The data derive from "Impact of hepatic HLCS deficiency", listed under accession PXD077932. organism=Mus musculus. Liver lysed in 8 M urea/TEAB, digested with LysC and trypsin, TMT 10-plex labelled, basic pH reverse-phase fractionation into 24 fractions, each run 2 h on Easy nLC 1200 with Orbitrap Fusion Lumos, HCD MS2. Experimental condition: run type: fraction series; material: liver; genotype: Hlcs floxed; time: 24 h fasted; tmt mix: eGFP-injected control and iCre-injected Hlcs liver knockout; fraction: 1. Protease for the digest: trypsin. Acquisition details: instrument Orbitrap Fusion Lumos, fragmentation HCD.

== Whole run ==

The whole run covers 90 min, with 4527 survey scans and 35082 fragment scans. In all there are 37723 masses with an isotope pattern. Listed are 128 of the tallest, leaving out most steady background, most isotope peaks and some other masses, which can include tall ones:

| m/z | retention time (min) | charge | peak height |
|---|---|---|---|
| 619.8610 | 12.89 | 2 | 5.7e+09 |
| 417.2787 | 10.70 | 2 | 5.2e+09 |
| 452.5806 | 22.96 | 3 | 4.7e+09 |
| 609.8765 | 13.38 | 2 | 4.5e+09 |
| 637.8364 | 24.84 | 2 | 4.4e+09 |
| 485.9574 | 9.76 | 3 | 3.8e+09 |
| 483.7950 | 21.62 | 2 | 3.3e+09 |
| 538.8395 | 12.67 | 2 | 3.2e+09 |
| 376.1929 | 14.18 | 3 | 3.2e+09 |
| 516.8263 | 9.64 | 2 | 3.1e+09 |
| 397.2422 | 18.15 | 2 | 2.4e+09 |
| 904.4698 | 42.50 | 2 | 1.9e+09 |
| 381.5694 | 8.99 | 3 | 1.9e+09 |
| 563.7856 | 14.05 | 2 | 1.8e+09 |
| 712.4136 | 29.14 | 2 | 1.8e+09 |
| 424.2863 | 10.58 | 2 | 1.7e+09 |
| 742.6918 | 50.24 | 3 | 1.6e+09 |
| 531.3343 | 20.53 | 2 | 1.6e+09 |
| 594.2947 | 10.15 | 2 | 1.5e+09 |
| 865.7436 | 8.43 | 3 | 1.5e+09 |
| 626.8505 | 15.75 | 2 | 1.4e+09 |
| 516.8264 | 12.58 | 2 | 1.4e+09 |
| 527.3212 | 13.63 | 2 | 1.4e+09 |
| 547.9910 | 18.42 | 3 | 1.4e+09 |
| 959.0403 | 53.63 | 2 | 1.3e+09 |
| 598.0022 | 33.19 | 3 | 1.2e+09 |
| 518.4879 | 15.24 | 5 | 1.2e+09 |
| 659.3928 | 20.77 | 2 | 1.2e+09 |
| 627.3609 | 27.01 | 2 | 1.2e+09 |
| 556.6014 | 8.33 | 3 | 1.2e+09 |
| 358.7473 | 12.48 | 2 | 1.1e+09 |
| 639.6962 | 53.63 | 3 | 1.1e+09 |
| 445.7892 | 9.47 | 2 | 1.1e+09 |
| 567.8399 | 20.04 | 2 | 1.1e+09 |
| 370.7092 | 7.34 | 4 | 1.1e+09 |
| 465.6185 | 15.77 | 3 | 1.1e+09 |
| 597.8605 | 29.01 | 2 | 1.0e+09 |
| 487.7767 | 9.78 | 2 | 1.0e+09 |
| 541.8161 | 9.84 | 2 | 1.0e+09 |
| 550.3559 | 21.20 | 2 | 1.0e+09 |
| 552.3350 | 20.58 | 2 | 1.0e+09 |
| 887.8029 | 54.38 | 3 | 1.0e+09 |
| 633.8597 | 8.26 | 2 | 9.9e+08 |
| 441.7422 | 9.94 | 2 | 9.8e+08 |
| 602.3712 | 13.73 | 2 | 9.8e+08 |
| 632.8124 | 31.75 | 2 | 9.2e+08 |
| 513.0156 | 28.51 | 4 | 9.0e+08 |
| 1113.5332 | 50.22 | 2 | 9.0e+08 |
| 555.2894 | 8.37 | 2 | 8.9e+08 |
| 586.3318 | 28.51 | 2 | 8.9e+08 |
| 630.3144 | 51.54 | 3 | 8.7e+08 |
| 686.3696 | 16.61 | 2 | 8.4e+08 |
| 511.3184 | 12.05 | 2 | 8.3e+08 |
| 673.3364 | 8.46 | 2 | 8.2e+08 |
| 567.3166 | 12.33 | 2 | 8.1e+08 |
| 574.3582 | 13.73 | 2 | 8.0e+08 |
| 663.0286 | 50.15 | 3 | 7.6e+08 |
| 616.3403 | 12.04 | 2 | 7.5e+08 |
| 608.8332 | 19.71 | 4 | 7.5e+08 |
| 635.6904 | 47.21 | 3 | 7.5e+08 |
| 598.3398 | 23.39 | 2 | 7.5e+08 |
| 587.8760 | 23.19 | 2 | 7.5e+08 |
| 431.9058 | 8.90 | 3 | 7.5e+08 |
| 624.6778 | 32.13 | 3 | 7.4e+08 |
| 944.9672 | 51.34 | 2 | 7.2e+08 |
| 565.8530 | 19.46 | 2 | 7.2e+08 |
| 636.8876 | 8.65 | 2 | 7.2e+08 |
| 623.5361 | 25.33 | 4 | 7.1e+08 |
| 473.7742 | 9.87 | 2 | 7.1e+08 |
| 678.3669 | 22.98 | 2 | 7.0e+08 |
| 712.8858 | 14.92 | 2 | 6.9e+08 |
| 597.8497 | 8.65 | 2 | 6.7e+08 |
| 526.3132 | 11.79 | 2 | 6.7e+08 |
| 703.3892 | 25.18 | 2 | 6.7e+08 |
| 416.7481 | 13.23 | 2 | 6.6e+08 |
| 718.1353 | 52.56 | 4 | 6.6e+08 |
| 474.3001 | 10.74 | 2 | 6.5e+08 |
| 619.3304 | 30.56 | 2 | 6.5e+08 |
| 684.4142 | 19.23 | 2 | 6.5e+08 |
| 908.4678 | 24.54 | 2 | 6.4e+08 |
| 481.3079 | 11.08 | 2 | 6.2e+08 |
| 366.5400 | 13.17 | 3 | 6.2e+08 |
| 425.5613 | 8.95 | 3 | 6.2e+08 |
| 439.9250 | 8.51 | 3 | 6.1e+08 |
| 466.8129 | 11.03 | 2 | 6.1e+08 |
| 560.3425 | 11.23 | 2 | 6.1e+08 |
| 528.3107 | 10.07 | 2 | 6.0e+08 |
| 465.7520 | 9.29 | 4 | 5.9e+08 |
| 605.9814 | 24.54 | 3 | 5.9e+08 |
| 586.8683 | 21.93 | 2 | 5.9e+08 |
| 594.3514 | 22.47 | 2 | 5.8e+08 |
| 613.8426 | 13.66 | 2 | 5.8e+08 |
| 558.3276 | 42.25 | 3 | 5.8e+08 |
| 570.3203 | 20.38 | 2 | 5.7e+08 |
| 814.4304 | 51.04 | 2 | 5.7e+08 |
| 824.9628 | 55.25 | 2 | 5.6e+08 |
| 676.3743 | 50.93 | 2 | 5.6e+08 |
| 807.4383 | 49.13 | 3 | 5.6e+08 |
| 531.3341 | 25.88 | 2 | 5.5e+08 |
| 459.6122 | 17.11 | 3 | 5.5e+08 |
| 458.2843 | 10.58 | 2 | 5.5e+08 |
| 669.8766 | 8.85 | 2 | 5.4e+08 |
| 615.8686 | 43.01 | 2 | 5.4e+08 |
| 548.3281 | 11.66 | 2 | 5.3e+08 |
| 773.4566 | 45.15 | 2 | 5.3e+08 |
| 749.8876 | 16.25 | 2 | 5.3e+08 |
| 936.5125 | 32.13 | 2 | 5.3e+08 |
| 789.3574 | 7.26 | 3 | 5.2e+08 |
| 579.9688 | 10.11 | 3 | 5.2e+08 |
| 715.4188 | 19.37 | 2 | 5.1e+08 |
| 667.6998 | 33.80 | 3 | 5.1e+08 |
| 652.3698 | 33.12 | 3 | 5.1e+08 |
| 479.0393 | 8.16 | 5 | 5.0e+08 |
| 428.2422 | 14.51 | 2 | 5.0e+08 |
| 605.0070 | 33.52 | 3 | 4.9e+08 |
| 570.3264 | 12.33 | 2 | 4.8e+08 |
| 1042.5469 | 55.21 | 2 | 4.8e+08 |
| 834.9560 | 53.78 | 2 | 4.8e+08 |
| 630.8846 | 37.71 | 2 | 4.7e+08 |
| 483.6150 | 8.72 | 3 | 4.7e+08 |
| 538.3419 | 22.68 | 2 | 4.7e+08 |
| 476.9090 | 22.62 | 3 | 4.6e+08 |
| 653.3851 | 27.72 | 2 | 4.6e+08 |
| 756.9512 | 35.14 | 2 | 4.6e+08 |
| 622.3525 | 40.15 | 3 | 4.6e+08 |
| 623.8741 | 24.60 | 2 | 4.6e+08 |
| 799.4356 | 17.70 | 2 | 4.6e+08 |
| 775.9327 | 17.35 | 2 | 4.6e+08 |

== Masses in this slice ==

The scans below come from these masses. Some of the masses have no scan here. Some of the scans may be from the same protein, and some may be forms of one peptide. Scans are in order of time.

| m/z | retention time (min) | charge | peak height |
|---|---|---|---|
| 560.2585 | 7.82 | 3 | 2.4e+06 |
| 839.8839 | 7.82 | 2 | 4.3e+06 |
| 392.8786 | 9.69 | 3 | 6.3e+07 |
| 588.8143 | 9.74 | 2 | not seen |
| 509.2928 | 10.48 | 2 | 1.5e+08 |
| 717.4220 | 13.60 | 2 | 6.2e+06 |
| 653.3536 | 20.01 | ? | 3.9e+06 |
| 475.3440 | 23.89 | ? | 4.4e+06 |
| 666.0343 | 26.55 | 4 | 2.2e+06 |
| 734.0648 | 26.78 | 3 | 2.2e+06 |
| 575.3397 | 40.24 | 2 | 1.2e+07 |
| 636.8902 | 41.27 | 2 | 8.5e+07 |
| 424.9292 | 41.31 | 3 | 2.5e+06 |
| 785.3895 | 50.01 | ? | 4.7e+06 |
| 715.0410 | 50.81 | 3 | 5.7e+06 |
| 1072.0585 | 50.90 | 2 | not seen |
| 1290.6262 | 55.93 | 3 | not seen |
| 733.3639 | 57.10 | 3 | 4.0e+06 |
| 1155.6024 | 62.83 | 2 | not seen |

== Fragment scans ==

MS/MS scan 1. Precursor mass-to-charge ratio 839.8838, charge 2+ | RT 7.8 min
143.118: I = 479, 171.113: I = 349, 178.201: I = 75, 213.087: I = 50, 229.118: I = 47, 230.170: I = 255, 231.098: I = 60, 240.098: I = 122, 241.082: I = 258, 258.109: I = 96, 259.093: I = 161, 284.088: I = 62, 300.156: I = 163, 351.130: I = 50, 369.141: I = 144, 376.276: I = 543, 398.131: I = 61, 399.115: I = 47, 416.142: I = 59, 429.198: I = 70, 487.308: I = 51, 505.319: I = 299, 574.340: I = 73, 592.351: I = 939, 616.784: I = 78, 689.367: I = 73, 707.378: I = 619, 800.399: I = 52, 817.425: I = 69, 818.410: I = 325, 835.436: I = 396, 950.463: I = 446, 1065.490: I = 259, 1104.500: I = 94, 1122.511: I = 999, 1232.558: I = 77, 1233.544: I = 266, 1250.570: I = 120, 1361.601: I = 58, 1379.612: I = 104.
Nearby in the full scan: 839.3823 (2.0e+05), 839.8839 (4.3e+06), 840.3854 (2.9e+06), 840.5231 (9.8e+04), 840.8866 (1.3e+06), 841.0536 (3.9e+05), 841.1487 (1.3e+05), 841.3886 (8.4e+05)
Explained peaks: 376.28 [y1+ +K(+229.16)], 505.32 [y2+ +E], 592.35 [y3+ +S], 707.38 [y4+ +D], 835.44 [y5+ +Q], 950.46 [y6+ +D], 1065.49 [y7+ +D], 1122.51 [y8+ +G], 1250.57 [y9+ +Q], 1379.61 [y10+ +E], 171.11 [b2+ +AV], 300.16 [b3+ +E], 429.20 [b4+ +E], 487.31 [y2-H2O+], 574.34 [y3-H2O+], 689.37 [y4-H2O+], 817.43 [y5-H2O+], 818.41 [y5-NH3+], 1104.50 [y8-H2O+], 1232.56 [y9-H2O+], 1233.54 [y9-NH3+], 616.78 [y9-H2O++], 1361.60 [y10-H2O+], 143.12 [a2+], 229.12 [int(VE)], 231.10 [int(EE-CO)], 240.10 [int(EQ-H2O)], 241.08 [int(EE-H2O)], 258.11 [int(EQ)], 259.09 [int(EE)], 416.14 [int(QGDD)], 230.17 [intact tag]
Sequence: AVEEQGDDQDSEK(+229.16)
Match probability: 99%
From: Heterogeneous nuclear ribonucleoprotein U-like protein 2 (Hnrnpul2, Q00PI9)

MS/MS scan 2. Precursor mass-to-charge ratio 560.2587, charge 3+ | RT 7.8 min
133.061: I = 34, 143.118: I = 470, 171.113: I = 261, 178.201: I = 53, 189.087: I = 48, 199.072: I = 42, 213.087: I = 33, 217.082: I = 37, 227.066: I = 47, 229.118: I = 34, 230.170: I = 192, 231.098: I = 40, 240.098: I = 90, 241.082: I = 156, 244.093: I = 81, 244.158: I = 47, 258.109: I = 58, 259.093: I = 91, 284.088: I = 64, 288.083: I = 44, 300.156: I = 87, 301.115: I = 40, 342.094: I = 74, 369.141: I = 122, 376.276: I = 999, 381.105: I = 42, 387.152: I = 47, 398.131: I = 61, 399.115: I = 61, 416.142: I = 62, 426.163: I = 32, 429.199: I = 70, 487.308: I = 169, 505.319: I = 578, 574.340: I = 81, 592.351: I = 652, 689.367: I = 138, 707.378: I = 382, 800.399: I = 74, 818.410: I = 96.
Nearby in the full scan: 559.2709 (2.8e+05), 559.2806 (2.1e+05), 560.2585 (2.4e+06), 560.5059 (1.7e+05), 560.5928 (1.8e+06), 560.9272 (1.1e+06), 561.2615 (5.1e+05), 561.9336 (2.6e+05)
The same neutral mass as scan 1, in a different charge state and at about the same time. Shared peaks include that scan's b2+, b3+, b4+, y1+, y2+, y3+ and y4+.
Explained peaks: 376.28 [y1+ +K(+229.16)], 505.32 [y2+ +E], 592.35 [y3+ +S], 707.38 [y4+ +D], 171.11 [b2+ +AV], 300.16 [b3+ +E], 429.20 [b4+ +E], 487.31 [y2-H2O+], 244.16 [y2-H2O++], 574.34 [y3-H2O+], 689.37 [y4-H2O+], 818.41 [y5-NH3+], 143.12 [a2+], 189.09 [int(SE-CO)], 199.07 [int(SE-H2O)], 217.08 [int(SE)], 229.12 [int(VE)], 231.10 [int(EE-CO)], 240.10 [int(EQ-H2O)], 241.08 [int(EE-H2O)], 244.09 [int(DQ)], 258.11 [int(EQ)], 259.09 [int(EE)], 288.08 [int(GDD)], 301.12 [int(QGD)], 369.14 [int(EEQ-H2O)], 387.15 [int(EEQ)], 416.14 [int(QGDD)], 230.17 [intact tag]
Sequence: AVEEQGDDQDSEK(+229.16)
Match probability: 99%
From: Heterogeneous nuclear ribonucleoprotein U-like protein 2 (Hnrnpul2, Q00PI9)

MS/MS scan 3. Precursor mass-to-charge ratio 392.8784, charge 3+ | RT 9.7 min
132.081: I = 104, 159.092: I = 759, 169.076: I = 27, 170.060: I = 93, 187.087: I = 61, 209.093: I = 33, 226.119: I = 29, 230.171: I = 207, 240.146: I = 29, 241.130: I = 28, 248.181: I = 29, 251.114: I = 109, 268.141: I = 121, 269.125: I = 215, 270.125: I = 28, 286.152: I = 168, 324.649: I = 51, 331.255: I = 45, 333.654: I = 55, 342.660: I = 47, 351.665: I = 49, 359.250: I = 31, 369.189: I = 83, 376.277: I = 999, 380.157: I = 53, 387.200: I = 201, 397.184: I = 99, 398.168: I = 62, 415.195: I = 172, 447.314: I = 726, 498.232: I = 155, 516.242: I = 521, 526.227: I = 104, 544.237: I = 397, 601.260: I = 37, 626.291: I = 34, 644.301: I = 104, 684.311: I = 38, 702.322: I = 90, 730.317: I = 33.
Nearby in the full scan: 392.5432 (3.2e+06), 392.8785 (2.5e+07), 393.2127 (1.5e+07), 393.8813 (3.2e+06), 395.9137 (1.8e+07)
Explained peaks: 376.28 [y1+ +K(+229.16)], 447.31 [y2+ +A], 286.15 [b2+ +ER], 415.20 [b3+ +E], 544.24 [b4+ +E], 730.32 [b5+ +W], 359.25 [y1-NH3+], 268.14 [b2-H2O+], 269.13 [b2-NH3+], 397.18 [b3-H2O+], 398.17 [b3-NH3+], 526.23 [b4-H2O+], 516.24 [a4+], 702.32 [a5+], 387.20 [prec-NH3+++], 159.09 [imm W], 230.17 [intact tag]
Sequence: EREEWAK(+229.16)
Match probability: 99%
From: Cytochrome b-c1 complex subunit 7 (Uqcrb, Q9D855)

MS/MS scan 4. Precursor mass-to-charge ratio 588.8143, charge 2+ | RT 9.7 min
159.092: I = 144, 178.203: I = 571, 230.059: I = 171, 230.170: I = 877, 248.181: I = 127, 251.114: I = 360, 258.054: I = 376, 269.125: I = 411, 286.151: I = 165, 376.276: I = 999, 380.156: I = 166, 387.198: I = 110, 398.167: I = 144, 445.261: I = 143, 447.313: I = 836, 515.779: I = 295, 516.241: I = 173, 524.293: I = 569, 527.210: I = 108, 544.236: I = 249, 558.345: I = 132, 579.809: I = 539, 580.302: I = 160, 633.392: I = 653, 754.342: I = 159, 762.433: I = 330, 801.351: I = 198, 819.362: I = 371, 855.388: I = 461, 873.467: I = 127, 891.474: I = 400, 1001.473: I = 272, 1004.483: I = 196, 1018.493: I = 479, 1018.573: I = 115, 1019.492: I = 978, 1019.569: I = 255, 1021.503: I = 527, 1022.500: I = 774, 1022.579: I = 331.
The same neutral mass as scan 3, in a different charge state and at about the same time. Shared peaks include that scan's b2+, b4+, y1+ and y2+.
Explained peaks: 376.28 [y1+ +K(+229.16)], 447.31 [y2+ +A], 633.39 [y3+ +W], 762.43 [y4+ +E], 891.47 [y5+ +E], 524.29 [y6++ +R], 286.15 [b2+ +ER], 544.24 [b4+ +EE], 801.35 [b6+ +WA], 873.47 [y5-H2O+], 515.78 [y6-NH3++], 269.13 [b2-NH3+], 398.17 [b3-NH3+], 527.21 [b4-NH3+], 387.20 [a3+], 516.24 [a4+], 579.81 [prec-H2O++], 580.30 [prec-NH3++], 159.09 [imm W], 230.17 [intact tag]
Sequence: EREEWAK(+229.16)
Match probability: 99%
From: Cytochrome b-c1 complex subunit 7 (Uqcrb, Q9D855)

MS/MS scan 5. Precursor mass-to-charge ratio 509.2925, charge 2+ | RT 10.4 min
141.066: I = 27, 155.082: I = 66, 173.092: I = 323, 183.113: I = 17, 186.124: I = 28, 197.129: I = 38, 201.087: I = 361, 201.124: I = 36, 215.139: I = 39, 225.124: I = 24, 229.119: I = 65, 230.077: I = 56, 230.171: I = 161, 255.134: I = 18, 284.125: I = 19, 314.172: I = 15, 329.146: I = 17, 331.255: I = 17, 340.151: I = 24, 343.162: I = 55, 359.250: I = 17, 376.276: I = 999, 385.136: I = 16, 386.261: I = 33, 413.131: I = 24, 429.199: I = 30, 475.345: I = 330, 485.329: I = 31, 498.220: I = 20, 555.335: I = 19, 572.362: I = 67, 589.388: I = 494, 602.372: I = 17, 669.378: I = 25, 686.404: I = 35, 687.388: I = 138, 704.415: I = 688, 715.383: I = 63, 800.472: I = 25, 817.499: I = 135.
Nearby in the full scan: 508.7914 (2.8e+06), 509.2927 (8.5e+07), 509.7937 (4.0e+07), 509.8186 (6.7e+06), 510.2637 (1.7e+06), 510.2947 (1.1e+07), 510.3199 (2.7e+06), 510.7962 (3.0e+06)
Explained peaks: 376.28 [y1+ +K(+229.16)], 475.35 [y2+ +V], 589.39 [y3+ +N], 704.42 [y4+ +D], 817.50 [y5+ +I], 201.09 [b2+ +AE], 314.17 [b3+ +I], 429.20 [b4+ +D], 359.25 [y1-NH3+], 572.36 [y3-NH3+], 686.40 [y4-H2O+], 687.39 [y4-NH3+], 800.47 [y5-NH3+], 173.09 [a2+], 201.12 [int(ID-CO)], 229.12 [int(ID)], 230.08 [int(DN)], 329.15 [int(DNV)], 343.16 [int(IDN)], 230.17 [intact tag]
Sequence: AEIDNVK(+229.16)
Match probability: 98%
From: Keratin, type II cytoskeletal 5 (KRT5, P13647, Homo sapiens) (or a close relative), a common contaminant

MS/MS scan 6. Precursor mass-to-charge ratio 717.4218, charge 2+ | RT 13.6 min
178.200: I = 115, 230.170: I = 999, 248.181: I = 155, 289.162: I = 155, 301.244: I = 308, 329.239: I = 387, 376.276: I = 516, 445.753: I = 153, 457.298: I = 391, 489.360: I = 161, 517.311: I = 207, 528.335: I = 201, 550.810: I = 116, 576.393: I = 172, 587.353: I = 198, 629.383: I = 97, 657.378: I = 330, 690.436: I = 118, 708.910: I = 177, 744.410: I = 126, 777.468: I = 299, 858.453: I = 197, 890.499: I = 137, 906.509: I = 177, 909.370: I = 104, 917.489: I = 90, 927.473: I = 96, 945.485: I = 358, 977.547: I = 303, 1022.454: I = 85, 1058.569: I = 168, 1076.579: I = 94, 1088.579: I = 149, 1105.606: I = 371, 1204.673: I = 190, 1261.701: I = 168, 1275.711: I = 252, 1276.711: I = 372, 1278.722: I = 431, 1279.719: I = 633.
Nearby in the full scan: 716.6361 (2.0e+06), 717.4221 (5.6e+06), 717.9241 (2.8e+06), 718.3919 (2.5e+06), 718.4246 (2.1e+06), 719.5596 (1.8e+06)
Explained peaks: 376.28 [y1+ +K(+229.16)], 489.36 [y2+ +I], 576.39 [y3+ +S], 690.44 [y4+ +N], 777.47 [y5+ +S], 906.51 [y6+ +E], 977.55 [y7+ +A], 1105.61 [y8+ +Q], 329.24 [b1+ +(+229.16)-V], 457.30 [b2+ +Q], 528.34 [b3+ +A], 657.38 [b4+ +E], 744.41 [b5+ +S], 858.45 [b6+ +N], 945.49 [b7+ +S], 1058.57 [b8+ +I], 1088.58 [y8-NH3+], 927.47 [b7-H2O+], 301.24 [a1+], 629.38 [a4+], 917.49 [a7+], 708.91 [prec-NH3++], 230.17 [intact tag]
Sequence: (+229.16)-VQAESNSIK(+229.16)
Match probability: 99%
From: Fibronectin type-III domain-containing protein 3A (Fndc3a, Q8BX90)

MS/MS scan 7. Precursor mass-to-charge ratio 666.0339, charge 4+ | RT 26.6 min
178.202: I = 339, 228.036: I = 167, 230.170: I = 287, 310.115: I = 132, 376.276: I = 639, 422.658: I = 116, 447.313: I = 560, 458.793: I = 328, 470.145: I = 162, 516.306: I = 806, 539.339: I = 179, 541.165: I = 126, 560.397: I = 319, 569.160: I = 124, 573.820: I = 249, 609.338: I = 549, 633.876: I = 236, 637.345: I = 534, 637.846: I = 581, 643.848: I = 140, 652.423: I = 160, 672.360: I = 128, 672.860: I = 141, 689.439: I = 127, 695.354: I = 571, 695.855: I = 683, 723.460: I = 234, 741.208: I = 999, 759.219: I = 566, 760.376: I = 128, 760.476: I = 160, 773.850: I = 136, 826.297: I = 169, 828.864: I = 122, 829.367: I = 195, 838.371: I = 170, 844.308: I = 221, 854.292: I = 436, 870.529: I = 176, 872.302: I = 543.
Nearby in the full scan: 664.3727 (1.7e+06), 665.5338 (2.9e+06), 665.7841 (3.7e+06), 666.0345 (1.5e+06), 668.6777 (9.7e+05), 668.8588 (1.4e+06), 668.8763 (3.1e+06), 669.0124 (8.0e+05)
Explained peaks: none made
Sequence: not identified

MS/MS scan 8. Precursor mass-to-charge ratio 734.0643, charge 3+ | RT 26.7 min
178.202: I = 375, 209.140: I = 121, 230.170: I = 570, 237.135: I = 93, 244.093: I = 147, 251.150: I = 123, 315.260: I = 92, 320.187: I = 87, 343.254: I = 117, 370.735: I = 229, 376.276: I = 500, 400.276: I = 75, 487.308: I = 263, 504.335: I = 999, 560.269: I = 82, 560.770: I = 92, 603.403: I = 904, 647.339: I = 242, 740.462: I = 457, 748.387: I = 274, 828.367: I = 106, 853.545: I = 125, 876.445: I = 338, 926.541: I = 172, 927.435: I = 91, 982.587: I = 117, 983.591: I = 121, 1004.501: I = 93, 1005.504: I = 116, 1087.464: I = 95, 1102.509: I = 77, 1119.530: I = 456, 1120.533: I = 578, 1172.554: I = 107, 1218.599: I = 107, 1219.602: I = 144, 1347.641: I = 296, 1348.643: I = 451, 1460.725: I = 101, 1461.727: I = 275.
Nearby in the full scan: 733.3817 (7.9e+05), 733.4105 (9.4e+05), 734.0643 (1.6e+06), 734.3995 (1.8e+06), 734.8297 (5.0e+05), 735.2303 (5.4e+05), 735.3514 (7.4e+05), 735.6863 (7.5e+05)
Explained peaks: 376.28 [y1+ +K(+229.16)], 504.34 [y2+ +Q], 603.40 [y3+ +V], 740.46 [y4+ +H], 370.74 [y4++], 853.55 [y5+ +L], 982.59 [y6+ +E], 343.25 [b1+ +(+229.16)-I], 400.28 [b2+ +G], 487.31 [b3+ +S], 647.34 [b4+ +C(+57.02)], 748.39 [b5+ +T], 876.45 [b6+ +Q], 1004.50 [b7+ +Q], 1119.53 [b8+ +D], 1218.60 [b9+ +V], 1347.64 [b10+ +E], 1460.73 [b11+ +L], 1102.51 [b8-NH3+], 315.26 [a1+], 209.14 [int(HV-CO)], 237.14 [int(HV)], 244.09 [int(QD)], 251.15 [int(LH)], 230.17 [intact tag], 983.59 [y6+ 13C], 1005.50 [b7+ 13C], 1120.53 [b8+ 13C], 1219.60 [b9+ 13C], 1348.64 [b10+ 13C]
Sequence: (+229.16)-IGSC(+57.02)TQQDVELHVQK(+229.16)
Match probability: 99%
From: Aspartate--tRNA ligase, cytoplasmic (Dars1, Q922B2)

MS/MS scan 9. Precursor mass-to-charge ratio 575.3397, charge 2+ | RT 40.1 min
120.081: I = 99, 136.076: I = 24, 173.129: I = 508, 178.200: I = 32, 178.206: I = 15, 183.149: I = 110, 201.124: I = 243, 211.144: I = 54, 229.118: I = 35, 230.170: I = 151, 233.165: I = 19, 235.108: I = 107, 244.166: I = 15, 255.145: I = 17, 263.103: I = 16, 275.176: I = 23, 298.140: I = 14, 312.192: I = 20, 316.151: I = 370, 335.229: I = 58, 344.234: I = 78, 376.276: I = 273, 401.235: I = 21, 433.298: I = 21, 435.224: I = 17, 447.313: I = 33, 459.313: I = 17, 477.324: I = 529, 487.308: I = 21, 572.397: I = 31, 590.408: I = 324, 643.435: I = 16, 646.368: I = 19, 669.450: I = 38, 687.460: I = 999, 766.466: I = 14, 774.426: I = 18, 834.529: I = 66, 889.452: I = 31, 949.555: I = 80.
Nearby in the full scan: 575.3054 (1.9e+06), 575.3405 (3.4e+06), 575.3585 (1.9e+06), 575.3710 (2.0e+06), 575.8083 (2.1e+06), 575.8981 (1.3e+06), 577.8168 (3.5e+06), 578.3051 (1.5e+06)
Explained peaks: 376.28 [y1+ +K(+229.16)], 477.32 [y2+ +T], 590.41 [y3+ +L], 687.46 [y4+ +P], 344.23 [y4++], 834.53 [y5+ +F], 949.56 [y6+ +D], 201.12 [b2+ +SI], 316.15 [b3+ +D], 459.31 [y2-H2O+], 572.40 [y3-H2O+], 669.45 [y4-H2O+], 335.23 [y4-H2O++], 298.14 [b3-H2O+], 173.13 [a2+], 183.15 [int(PL-CO)], 211.14 [int(PL)], 229.12 [int(ID)], 235.11 [int(DF-CO)], 263.10 [int(DF)], 312.19 [int(PLT)], 120.08 [imm F], 230.17 [intact tag]
Sequence: SIDFPLTK(+229.16)
Match probability: 99%
From: CAAX prenyl protease 1 homolog (Zmpste24, Q80W54)

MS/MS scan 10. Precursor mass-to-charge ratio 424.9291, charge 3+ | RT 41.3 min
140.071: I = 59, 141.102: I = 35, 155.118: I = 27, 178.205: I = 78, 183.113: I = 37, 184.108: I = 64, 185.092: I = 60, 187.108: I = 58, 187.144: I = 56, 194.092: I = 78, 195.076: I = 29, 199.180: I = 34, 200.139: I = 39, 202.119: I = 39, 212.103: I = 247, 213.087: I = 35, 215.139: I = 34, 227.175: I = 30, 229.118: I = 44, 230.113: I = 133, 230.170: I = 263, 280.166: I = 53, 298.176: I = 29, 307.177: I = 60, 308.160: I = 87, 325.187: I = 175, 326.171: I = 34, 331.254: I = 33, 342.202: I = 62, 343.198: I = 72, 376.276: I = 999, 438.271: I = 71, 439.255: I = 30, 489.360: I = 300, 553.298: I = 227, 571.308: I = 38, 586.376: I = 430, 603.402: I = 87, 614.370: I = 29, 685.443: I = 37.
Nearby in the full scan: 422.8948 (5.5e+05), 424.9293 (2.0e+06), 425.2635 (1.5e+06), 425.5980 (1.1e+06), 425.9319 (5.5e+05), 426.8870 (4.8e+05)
Explained peaks: 376.28 [y1+ +K(+229.16)], 489.36 [y2+ +L], 603.40 [y3+ +N], 230.11 [b2+ +QT], 343.20 [b3+ +I], 571.31 [b5+ +LD], 586.38 [y3-NH3+], 685.44 [y4-NH3+], 212.10 [b2-H2O+], 213.09 [b2-NH3+], 325.19 [b3-H2O+], 326.17 [b3-NH3+], 438.27 [b4-H2O+], 439.26 [b4-NH3+], 553.30 [b5-H2O+], 202.12 [a2+], 187.14 [int(TI-CO)], 199.18 [int(IL-CO)], 215.14 [int(TI)], 227.18 [int(IL)], 229.12 [int(LD)], 342.20 [int(ILD)], 230.17 [intact tag]
Sequence: QTILDVNLK(+229.16)
Match probability: 99%
From: 3 beta-hydroxysteroid dehydrogenase/Delta 5-->4-isomerase type 3 (Hsd3b3, P26150) (or a close relative)

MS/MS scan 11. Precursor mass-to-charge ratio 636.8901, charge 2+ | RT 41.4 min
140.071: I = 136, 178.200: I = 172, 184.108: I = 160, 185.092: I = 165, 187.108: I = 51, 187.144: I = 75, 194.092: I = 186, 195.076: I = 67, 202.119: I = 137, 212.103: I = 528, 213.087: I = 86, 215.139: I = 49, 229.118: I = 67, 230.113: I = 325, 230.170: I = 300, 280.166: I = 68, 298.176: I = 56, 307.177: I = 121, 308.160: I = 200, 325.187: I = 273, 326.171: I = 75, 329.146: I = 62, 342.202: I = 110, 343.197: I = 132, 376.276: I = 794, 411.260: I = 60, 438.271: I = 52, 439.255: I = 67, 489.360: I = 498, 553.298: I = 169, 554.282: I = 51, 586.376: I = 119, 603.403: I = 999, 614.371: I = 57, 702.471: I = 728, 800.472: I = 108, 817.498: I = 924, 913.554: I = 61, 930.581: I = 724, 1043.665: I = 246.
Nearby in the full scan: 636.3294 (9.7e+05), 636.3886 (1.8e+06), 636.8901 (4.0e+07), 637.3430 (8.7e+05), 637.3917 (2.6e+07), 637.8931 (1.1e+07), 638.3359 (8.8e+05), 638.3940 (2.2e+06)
Same neutral mass as scan 10, in a different charge state and at about the same time. The peaks in common include that scan's b2+, b3+, y1+, y2+ and y3+.
Explained peaks: 376.28 [y1+ +K(+229.16)], 489.36 [y2+ +L], 603.40 [y3+ +N], 702.47 [y4+ +V], 817.50 [y5+ +D], 930.58 [y6+ +L], 1043.67 [y7+ +I], 230.11 [b2+ +QT], 343.20 [b3+ +I], 586.38 [y3-NH3+], 800.47 [y5-NH3+], 913.55 [y6-NH3+], 212.10 [b2-H2O+], 213.09 [b2-NH3+], 325.19 [b3-H2O+], 326.17 [b3-NH3+], 438.27 [b4-H2O+], 439.26 [b4-NH3+], 553.30 [b5-H2O+], 554.28 [b5-NH3+], 202.12 [a2+], 187.14 [int(TI-CO)], 215.14 [int(TI)], 229.12 [int(LD)], 329.15 [int(DVN)], 342.20 [int(ILD)], 230.17 [intact tag]
Sequence: QTILDVNLK(+229.16)
Match probability: 99%
From: 3 beta-hydroxysteroid dehydrogenase/Delta 5-->4-isomerase type 3 (Hsd3b3, P26150) (or a close relative)

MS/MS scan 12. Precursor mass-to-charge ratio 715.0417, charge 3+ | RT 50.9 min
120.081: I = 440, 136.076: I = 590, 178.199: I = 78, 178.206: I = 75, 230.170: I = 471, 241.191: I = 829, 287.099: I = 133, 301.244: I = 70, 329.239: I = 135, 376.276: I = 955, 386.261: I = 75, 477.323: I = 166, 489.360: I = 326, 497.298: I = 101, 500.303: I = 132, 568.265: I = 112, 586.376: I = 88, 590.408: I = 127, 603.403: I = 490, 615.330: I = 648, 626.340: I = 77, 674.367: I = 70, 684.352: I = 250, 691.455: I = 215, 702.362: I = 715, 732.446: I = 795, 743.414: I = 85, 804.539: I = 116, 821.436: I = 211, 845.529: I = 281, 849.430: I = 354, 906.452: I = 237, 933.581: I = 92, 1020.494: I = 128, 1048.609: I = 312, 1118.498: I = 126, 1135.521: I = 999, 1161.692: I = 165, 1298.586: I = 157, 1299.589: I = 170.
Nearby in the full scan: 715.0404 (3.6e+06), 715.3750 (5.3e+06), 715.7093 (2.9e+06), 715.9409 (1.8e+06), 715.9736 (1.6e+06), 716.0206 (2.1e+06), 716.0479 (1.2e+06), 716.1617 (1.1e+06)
Explained peaks: 376.28 [y1+ +K(+229.16)], 489.36 [y2+ +L], 603.40 [y3+ +N], 732.45 [y4+ +E], 845.53 [y5+ +I], 329.24 [b1+ +(+229.16)-V], 386.26 [b2+ +G], 500.30 [b3+ +N], 615.33 [b4+ +D], 702.36 [b5+ +S], 849.43 [b6+ +F], 906.45 [b7+ +G], 1020.49 [b8+ +N], 1135.52 [b9+ +D], 1298.59 [b10+ +Y], 586.38 [y3-NH3+], 684.35 [b5-H2O+], 1118.50 [b9-NH3+], 301.24 [a1+], 674.37 [a5+], 821.44 [a6+], 287.10 [int(GND)], 120.08 [imm F], 136.08 [imm Y], 230.17 [intact tag], 1299.59 [b10+ 13C]
Sequence: (+229.16)-VGNDSFGNDYIENLK(+229.16)
Match probability: 99%
From: Ribokinase (Rbks, Q8R1Q9)

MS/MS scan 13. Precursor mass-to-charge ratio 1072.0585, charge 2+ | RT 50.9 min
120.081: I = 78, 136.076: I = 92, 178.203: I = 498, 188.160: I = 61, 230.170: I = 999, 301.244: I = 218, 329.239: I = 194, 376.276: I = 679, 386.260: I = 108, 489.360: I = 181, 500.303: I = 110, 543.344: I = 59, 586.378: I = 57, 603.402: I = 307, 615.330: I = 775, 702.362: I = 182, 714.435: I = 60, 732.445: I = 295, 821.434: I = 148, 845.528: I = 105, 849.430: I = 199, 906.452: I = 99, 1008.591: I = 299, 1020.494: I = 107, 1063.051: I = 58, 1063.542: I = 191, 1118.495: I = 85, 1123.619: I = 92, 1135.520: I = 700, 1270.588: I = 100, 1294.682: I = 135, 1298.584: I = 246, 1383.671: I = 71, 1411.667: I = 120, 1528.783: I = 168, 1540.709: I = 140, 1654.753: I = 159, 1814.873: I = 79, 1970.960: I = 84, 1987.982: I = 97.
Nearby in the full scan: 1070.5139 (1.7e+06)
The same neutral mass as scan 12, at another charge and at about the same time. Recurring here: that scan's b8+, b9+, b10+, y1+, y2+, y3+, y4+ and y5+.
Explained peaks: 376.28 [y1+ +K(+229.16)], 489.36 [y2+ +L], 603.40 [y3+ +N], 732.45 [y4+ +E], 845.53 [y5+ +I], 1008.59 [y6+ +Y], 1123.62 [y7+ +D], 1294.68 [y9+ +GN], 1528.78 [y11+ +SF], 1814.87 [y14+ +GND], 329.24 [b1+ +(+229.16)-V], 386.26 [b2+ +G], 500.30 [b3+ +N], 615.33 [b4+ +D], 702.36 [b5+ +S], 849.43 [b6+ +F], 906.45 [b7+ +G], 1020.49 [b8+ +N], 1135.52 [b9+ +D], 1298.58 [b10+ +Y], 1411.67 [b11+ +I], 1540.71 [b12+ +E], 1654.75 [b13+ +N], 586.38 [y3-NH3+], 714.44 [y4-H2O+], 1118.50 [b9-NH3+], 301.24 [a1+], 821.43 [a6+], 1270.59 [a10+], 1383.67 [a11+], 1063.05 [prec-H2O++], 1063.54 [prec-NH3++], 120.08 [imm F], 136.08 [imm Y], 230.17 [intact tag]
Sequence: (+229.16)-VGNDSFGNDYIENLK(+229.16)
Match probability: 99%
From: Ribokinase (Rbks, Q8R1Q9)

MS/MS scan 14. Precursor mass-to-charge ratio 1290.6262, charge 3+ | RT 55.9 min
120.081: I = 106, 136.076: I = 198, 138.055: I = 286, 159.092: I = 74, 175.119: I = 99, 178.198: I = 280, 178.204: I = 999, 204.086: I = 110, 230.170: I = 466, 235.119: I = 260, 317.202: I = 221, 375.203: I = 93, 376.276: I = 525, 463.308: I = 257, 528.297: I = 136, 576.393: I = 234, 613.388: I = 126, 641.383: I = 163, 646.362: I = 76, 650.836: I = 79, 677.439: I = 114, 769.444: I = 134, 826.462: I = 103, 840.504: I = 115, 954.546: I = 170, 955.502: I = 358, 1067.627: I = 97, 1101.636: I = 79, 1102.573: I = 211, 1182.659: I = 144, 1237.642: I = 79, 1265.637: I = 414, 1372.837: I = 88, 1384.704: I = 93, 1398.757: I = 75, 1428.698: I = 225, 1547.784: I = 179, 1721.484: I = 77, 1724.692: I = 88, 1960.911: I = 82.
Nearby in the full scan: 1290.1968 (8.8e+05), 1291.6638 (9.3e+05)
Explained peaks: 376.28 [y1+ +K(+229.16)], 463.31 [y2+ +S], 576.39 [y3+ +L], 677.44 [y4+ +T], 840.50 [y5+ +Y], 954.55 [y6+ +N], 1067.63 [y7+ +L], 1182.66 [y8+ +D], 1547.78 [y11+ +SYD], 317.20 [b1+ +(+229.16)-S], 528.30 [b3+ +PN], 641.38 [b4+ +I], 769.44 [b5+ +Q], 826.46 [b6+ +G], 955.50 [b7+ +E], 1102.57 [b8+ +F], 1265.64 [b9+ +Y], 1428.70 [b10+ +Y], 613.39 [a4+], 1237.64 [a9+], 235.12 [int(PH)], 120.08 [imm F], 136.08 [imm Y], 230.17 [intact tag]
Sequence: (+229.16)-SPNIQGEFYYISDDTPHQSYDDLNYTLSK(+229.16) as its M+1 isotope
Match probability: 99%
From: 3 beta-hydroxysteroid dehydrogenase/Delta 5-->4-isomerase type 3 (Hsd3b3, P26150) (or a close relative)

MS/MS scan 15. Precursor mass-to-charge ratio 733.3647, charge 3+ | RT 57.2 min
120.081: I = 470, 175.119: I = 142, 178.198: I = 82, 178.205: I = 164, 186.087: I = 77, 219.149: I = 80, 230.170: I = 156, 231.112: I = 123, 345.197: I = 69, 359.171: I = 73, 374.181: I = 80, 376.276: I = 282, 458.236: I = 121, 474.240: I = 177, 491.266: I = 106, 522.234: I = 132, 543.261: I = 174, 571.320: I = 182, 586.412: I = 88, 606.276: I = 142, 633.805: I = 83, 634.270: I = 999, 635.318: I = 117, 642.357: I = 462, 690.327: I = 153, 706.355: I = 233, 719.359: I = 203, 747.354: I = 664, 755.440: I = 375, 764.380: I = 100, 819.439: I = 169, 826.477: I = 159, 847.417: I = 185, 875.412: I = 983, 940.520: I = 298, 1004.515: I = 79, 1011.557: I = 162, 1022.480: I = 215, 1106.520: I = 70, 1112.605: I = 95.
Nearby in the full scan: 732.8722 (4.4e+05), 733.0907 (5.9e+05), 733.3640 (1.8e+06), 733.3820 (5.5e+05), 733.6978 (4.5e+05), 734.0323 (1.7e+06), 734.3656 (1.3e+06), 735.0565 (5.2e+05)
Explained peaks: 175.12 [y1+ +R], 522.23 [y4+ +AM(+15.99)E], 635.32 [y5+ +L], 706.36 [y6+ +A], 819.44 [y7+ +L], 1004.52 [y9+ +NA], 345.20 [b1+ +(+229.16)-D], 474.24 [b2+ +E], 634.27 [b3+ +C(+57.02)], 747.35 [b4+ +L], 875.41 [b5+ +Q], 1022.48 [b6+ +F], 458.24 [y4-CH4SO+], 571.32 [y5-CH4SO+], 642.36 [y6-CH4SO+], 755.44 [y7-CH4SO+], 826.48 [y8-CH4SO+], 940.52 [y9-CH4SO+], 1011.56 [y10-CH4SO+], 1112.61 [y11-CH4SO+], 606.28 [a3+], 719.36 [a4+], 847.42 [a5+], 186.09 [int(AN)], 120.08 [imm F], 230.17 [intact tag]
Sequence: (+229.16)-DEC(+57.02)LQFTANALALAM(+15.99)ER
Match probability: 99%
From: Proteasome subunit beta type-6 (Psmb6, Q60692)

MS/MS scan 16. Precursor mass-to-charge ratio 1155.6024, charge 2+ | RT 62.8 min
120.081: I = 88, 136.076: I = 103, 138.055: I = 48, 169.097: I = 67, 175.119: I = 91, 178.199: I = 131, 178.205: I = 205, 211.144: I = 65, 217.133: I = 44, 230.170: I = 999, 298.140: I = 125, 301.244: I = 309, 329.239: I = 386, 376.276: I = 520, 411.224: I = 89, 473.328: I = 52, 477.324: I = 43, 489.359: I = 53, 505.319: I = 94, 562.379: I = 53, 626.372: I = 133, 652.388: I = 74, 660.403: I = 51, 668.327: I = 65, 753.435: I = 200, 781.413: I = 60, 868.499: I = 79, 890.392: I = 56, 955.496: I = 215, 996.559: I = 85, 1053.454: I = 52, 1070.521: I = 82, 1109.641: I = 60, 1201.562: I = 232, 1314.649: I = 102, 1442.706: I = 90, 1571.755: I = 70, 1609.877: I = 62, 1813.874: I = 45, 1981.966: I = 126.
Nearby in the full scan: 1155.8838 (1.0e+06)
Explained peaks: 376.28 [y1+ +K(+229.16)], 505.32 [y2+ +E], 652.39 [y3+ +F], 753.44 [y4+ +T], 955.50 [y6+ +SD], 1070.52 [y7+ +D], 1201.56 [y8+ +M], 1314.65 [y9+ +I], 1442.71 [y10+ +Q], 1571.76 [y11+ +E], 1813.87 [y13+ +EL], 1981.97 [y15+ +PA], 329.24 [b1+ +(+229.16)-V], 626.37 [b4+ +PAE], 868.50 [b6+ +LE], 996.56 [b7+ +Q], 1109.64 [b8+ +I], 301.24 [a1+], 169.10 [int(PA)], 298.14 [int(PAE)], 411.22 [int(PAEL)], 668.33 [int(PAELEQ)], 120.08 [imm F], 230.17 [intact tag]
Sequence: (+229.16)-VPAELEQIMDSDTFEK(+229.16)
Match probability: 99%
From: CAAX prenyl protease 1 homolog (Zmpste24, Q80W54)

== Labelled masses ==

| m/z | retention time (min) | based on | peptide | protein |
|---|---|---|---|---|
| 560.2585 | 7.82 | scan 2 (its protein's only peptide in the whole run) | AVEEQGDDQDSEK(+229.16) | Hnrnpul2 (rests on one peptide) |
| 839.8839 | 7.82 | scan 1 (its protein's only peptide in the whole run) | AVEEQGDDQDSEK(+229.16) | Hnrnpul2 (rests on one peptide) |
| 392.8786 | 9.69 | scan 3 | EREEWAK(+229.16) | Uqcrb |
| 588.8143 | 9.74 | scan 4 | EREEWAK(+229.16) | Uqcrb |
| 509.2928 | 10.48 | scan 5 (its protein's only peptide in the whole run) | AEIDNVK(+229.16) | KRT5 of Homo sapiens (or a close relative), a contaminant (rests on one peptide) |
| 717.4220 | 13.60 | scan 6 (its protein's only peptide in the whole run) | (+229.16)-VQAESNSIK(+229.16) | Fndc3a (rests on one peptide) |
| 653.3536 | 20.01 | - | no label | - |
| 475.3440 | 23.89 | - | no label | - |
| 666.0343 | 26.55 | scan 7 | no label | - |
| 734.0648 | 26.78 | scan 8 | (+229.16)-IGSC(+57.02)TQQDVELHVQK(+229.16) | Dars1 |
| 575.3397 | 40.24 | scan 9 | SIDFPLTK(+229.16) | Zmpste24 |
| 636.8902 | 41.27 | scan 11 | QTILDVNLK(+229.16) | Hsd3b3 (or a close relative) |
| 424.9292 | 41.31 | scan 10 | QTILDVNLK(+229.16) | Hsd3b3 (or a close relative) |
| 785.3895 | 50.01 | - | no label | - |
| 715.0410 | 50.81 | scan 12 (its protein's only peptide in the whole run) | (+229.16)-VGNDSFGNDYIENLK(+229.16) | Rbks (rests on one peptide) |
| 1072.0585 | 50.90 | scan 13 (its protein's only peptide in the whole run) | (+229.16)-VGNDSFGNDYIENLK(+229.16) | Rbks (rests on one peptide) |
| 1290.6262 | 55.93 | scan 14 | (+229.16)-SPNIQGEFYYISDDTPHQSYDDLNYTLSK(+229.16) as its M+1 isotope | Hsd3b3 (or a close relative) |
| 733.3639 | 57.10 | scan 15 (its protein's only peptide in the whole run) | (+229.16)-DEC(+57.02)LQFTANALALAM(+15.99)ER | Psmb6 (rests on one peptide) |
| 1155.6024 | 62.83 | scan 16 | (+229.16)-VPAELEQIMDSDTFEK(+229.16) | Zmpste24 |

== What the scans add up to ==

- Scans 9 and 16: 2 peptides of CAAX prenyl protease 1 homolog (Zmpste24, Q80W54). These scans cover residues 51-66 and 244-251 of its 475 residues.
- Scans 10, 11 and 14: 2 peptides of 3 beta-hydroxysteroid dehydrogenase/Delta 5-->4-isomerase type 3 (Hsd3b3, P26150). These scans cover residues 95-103 and 246-274 of its 373 residues. Each could also come from a close relative.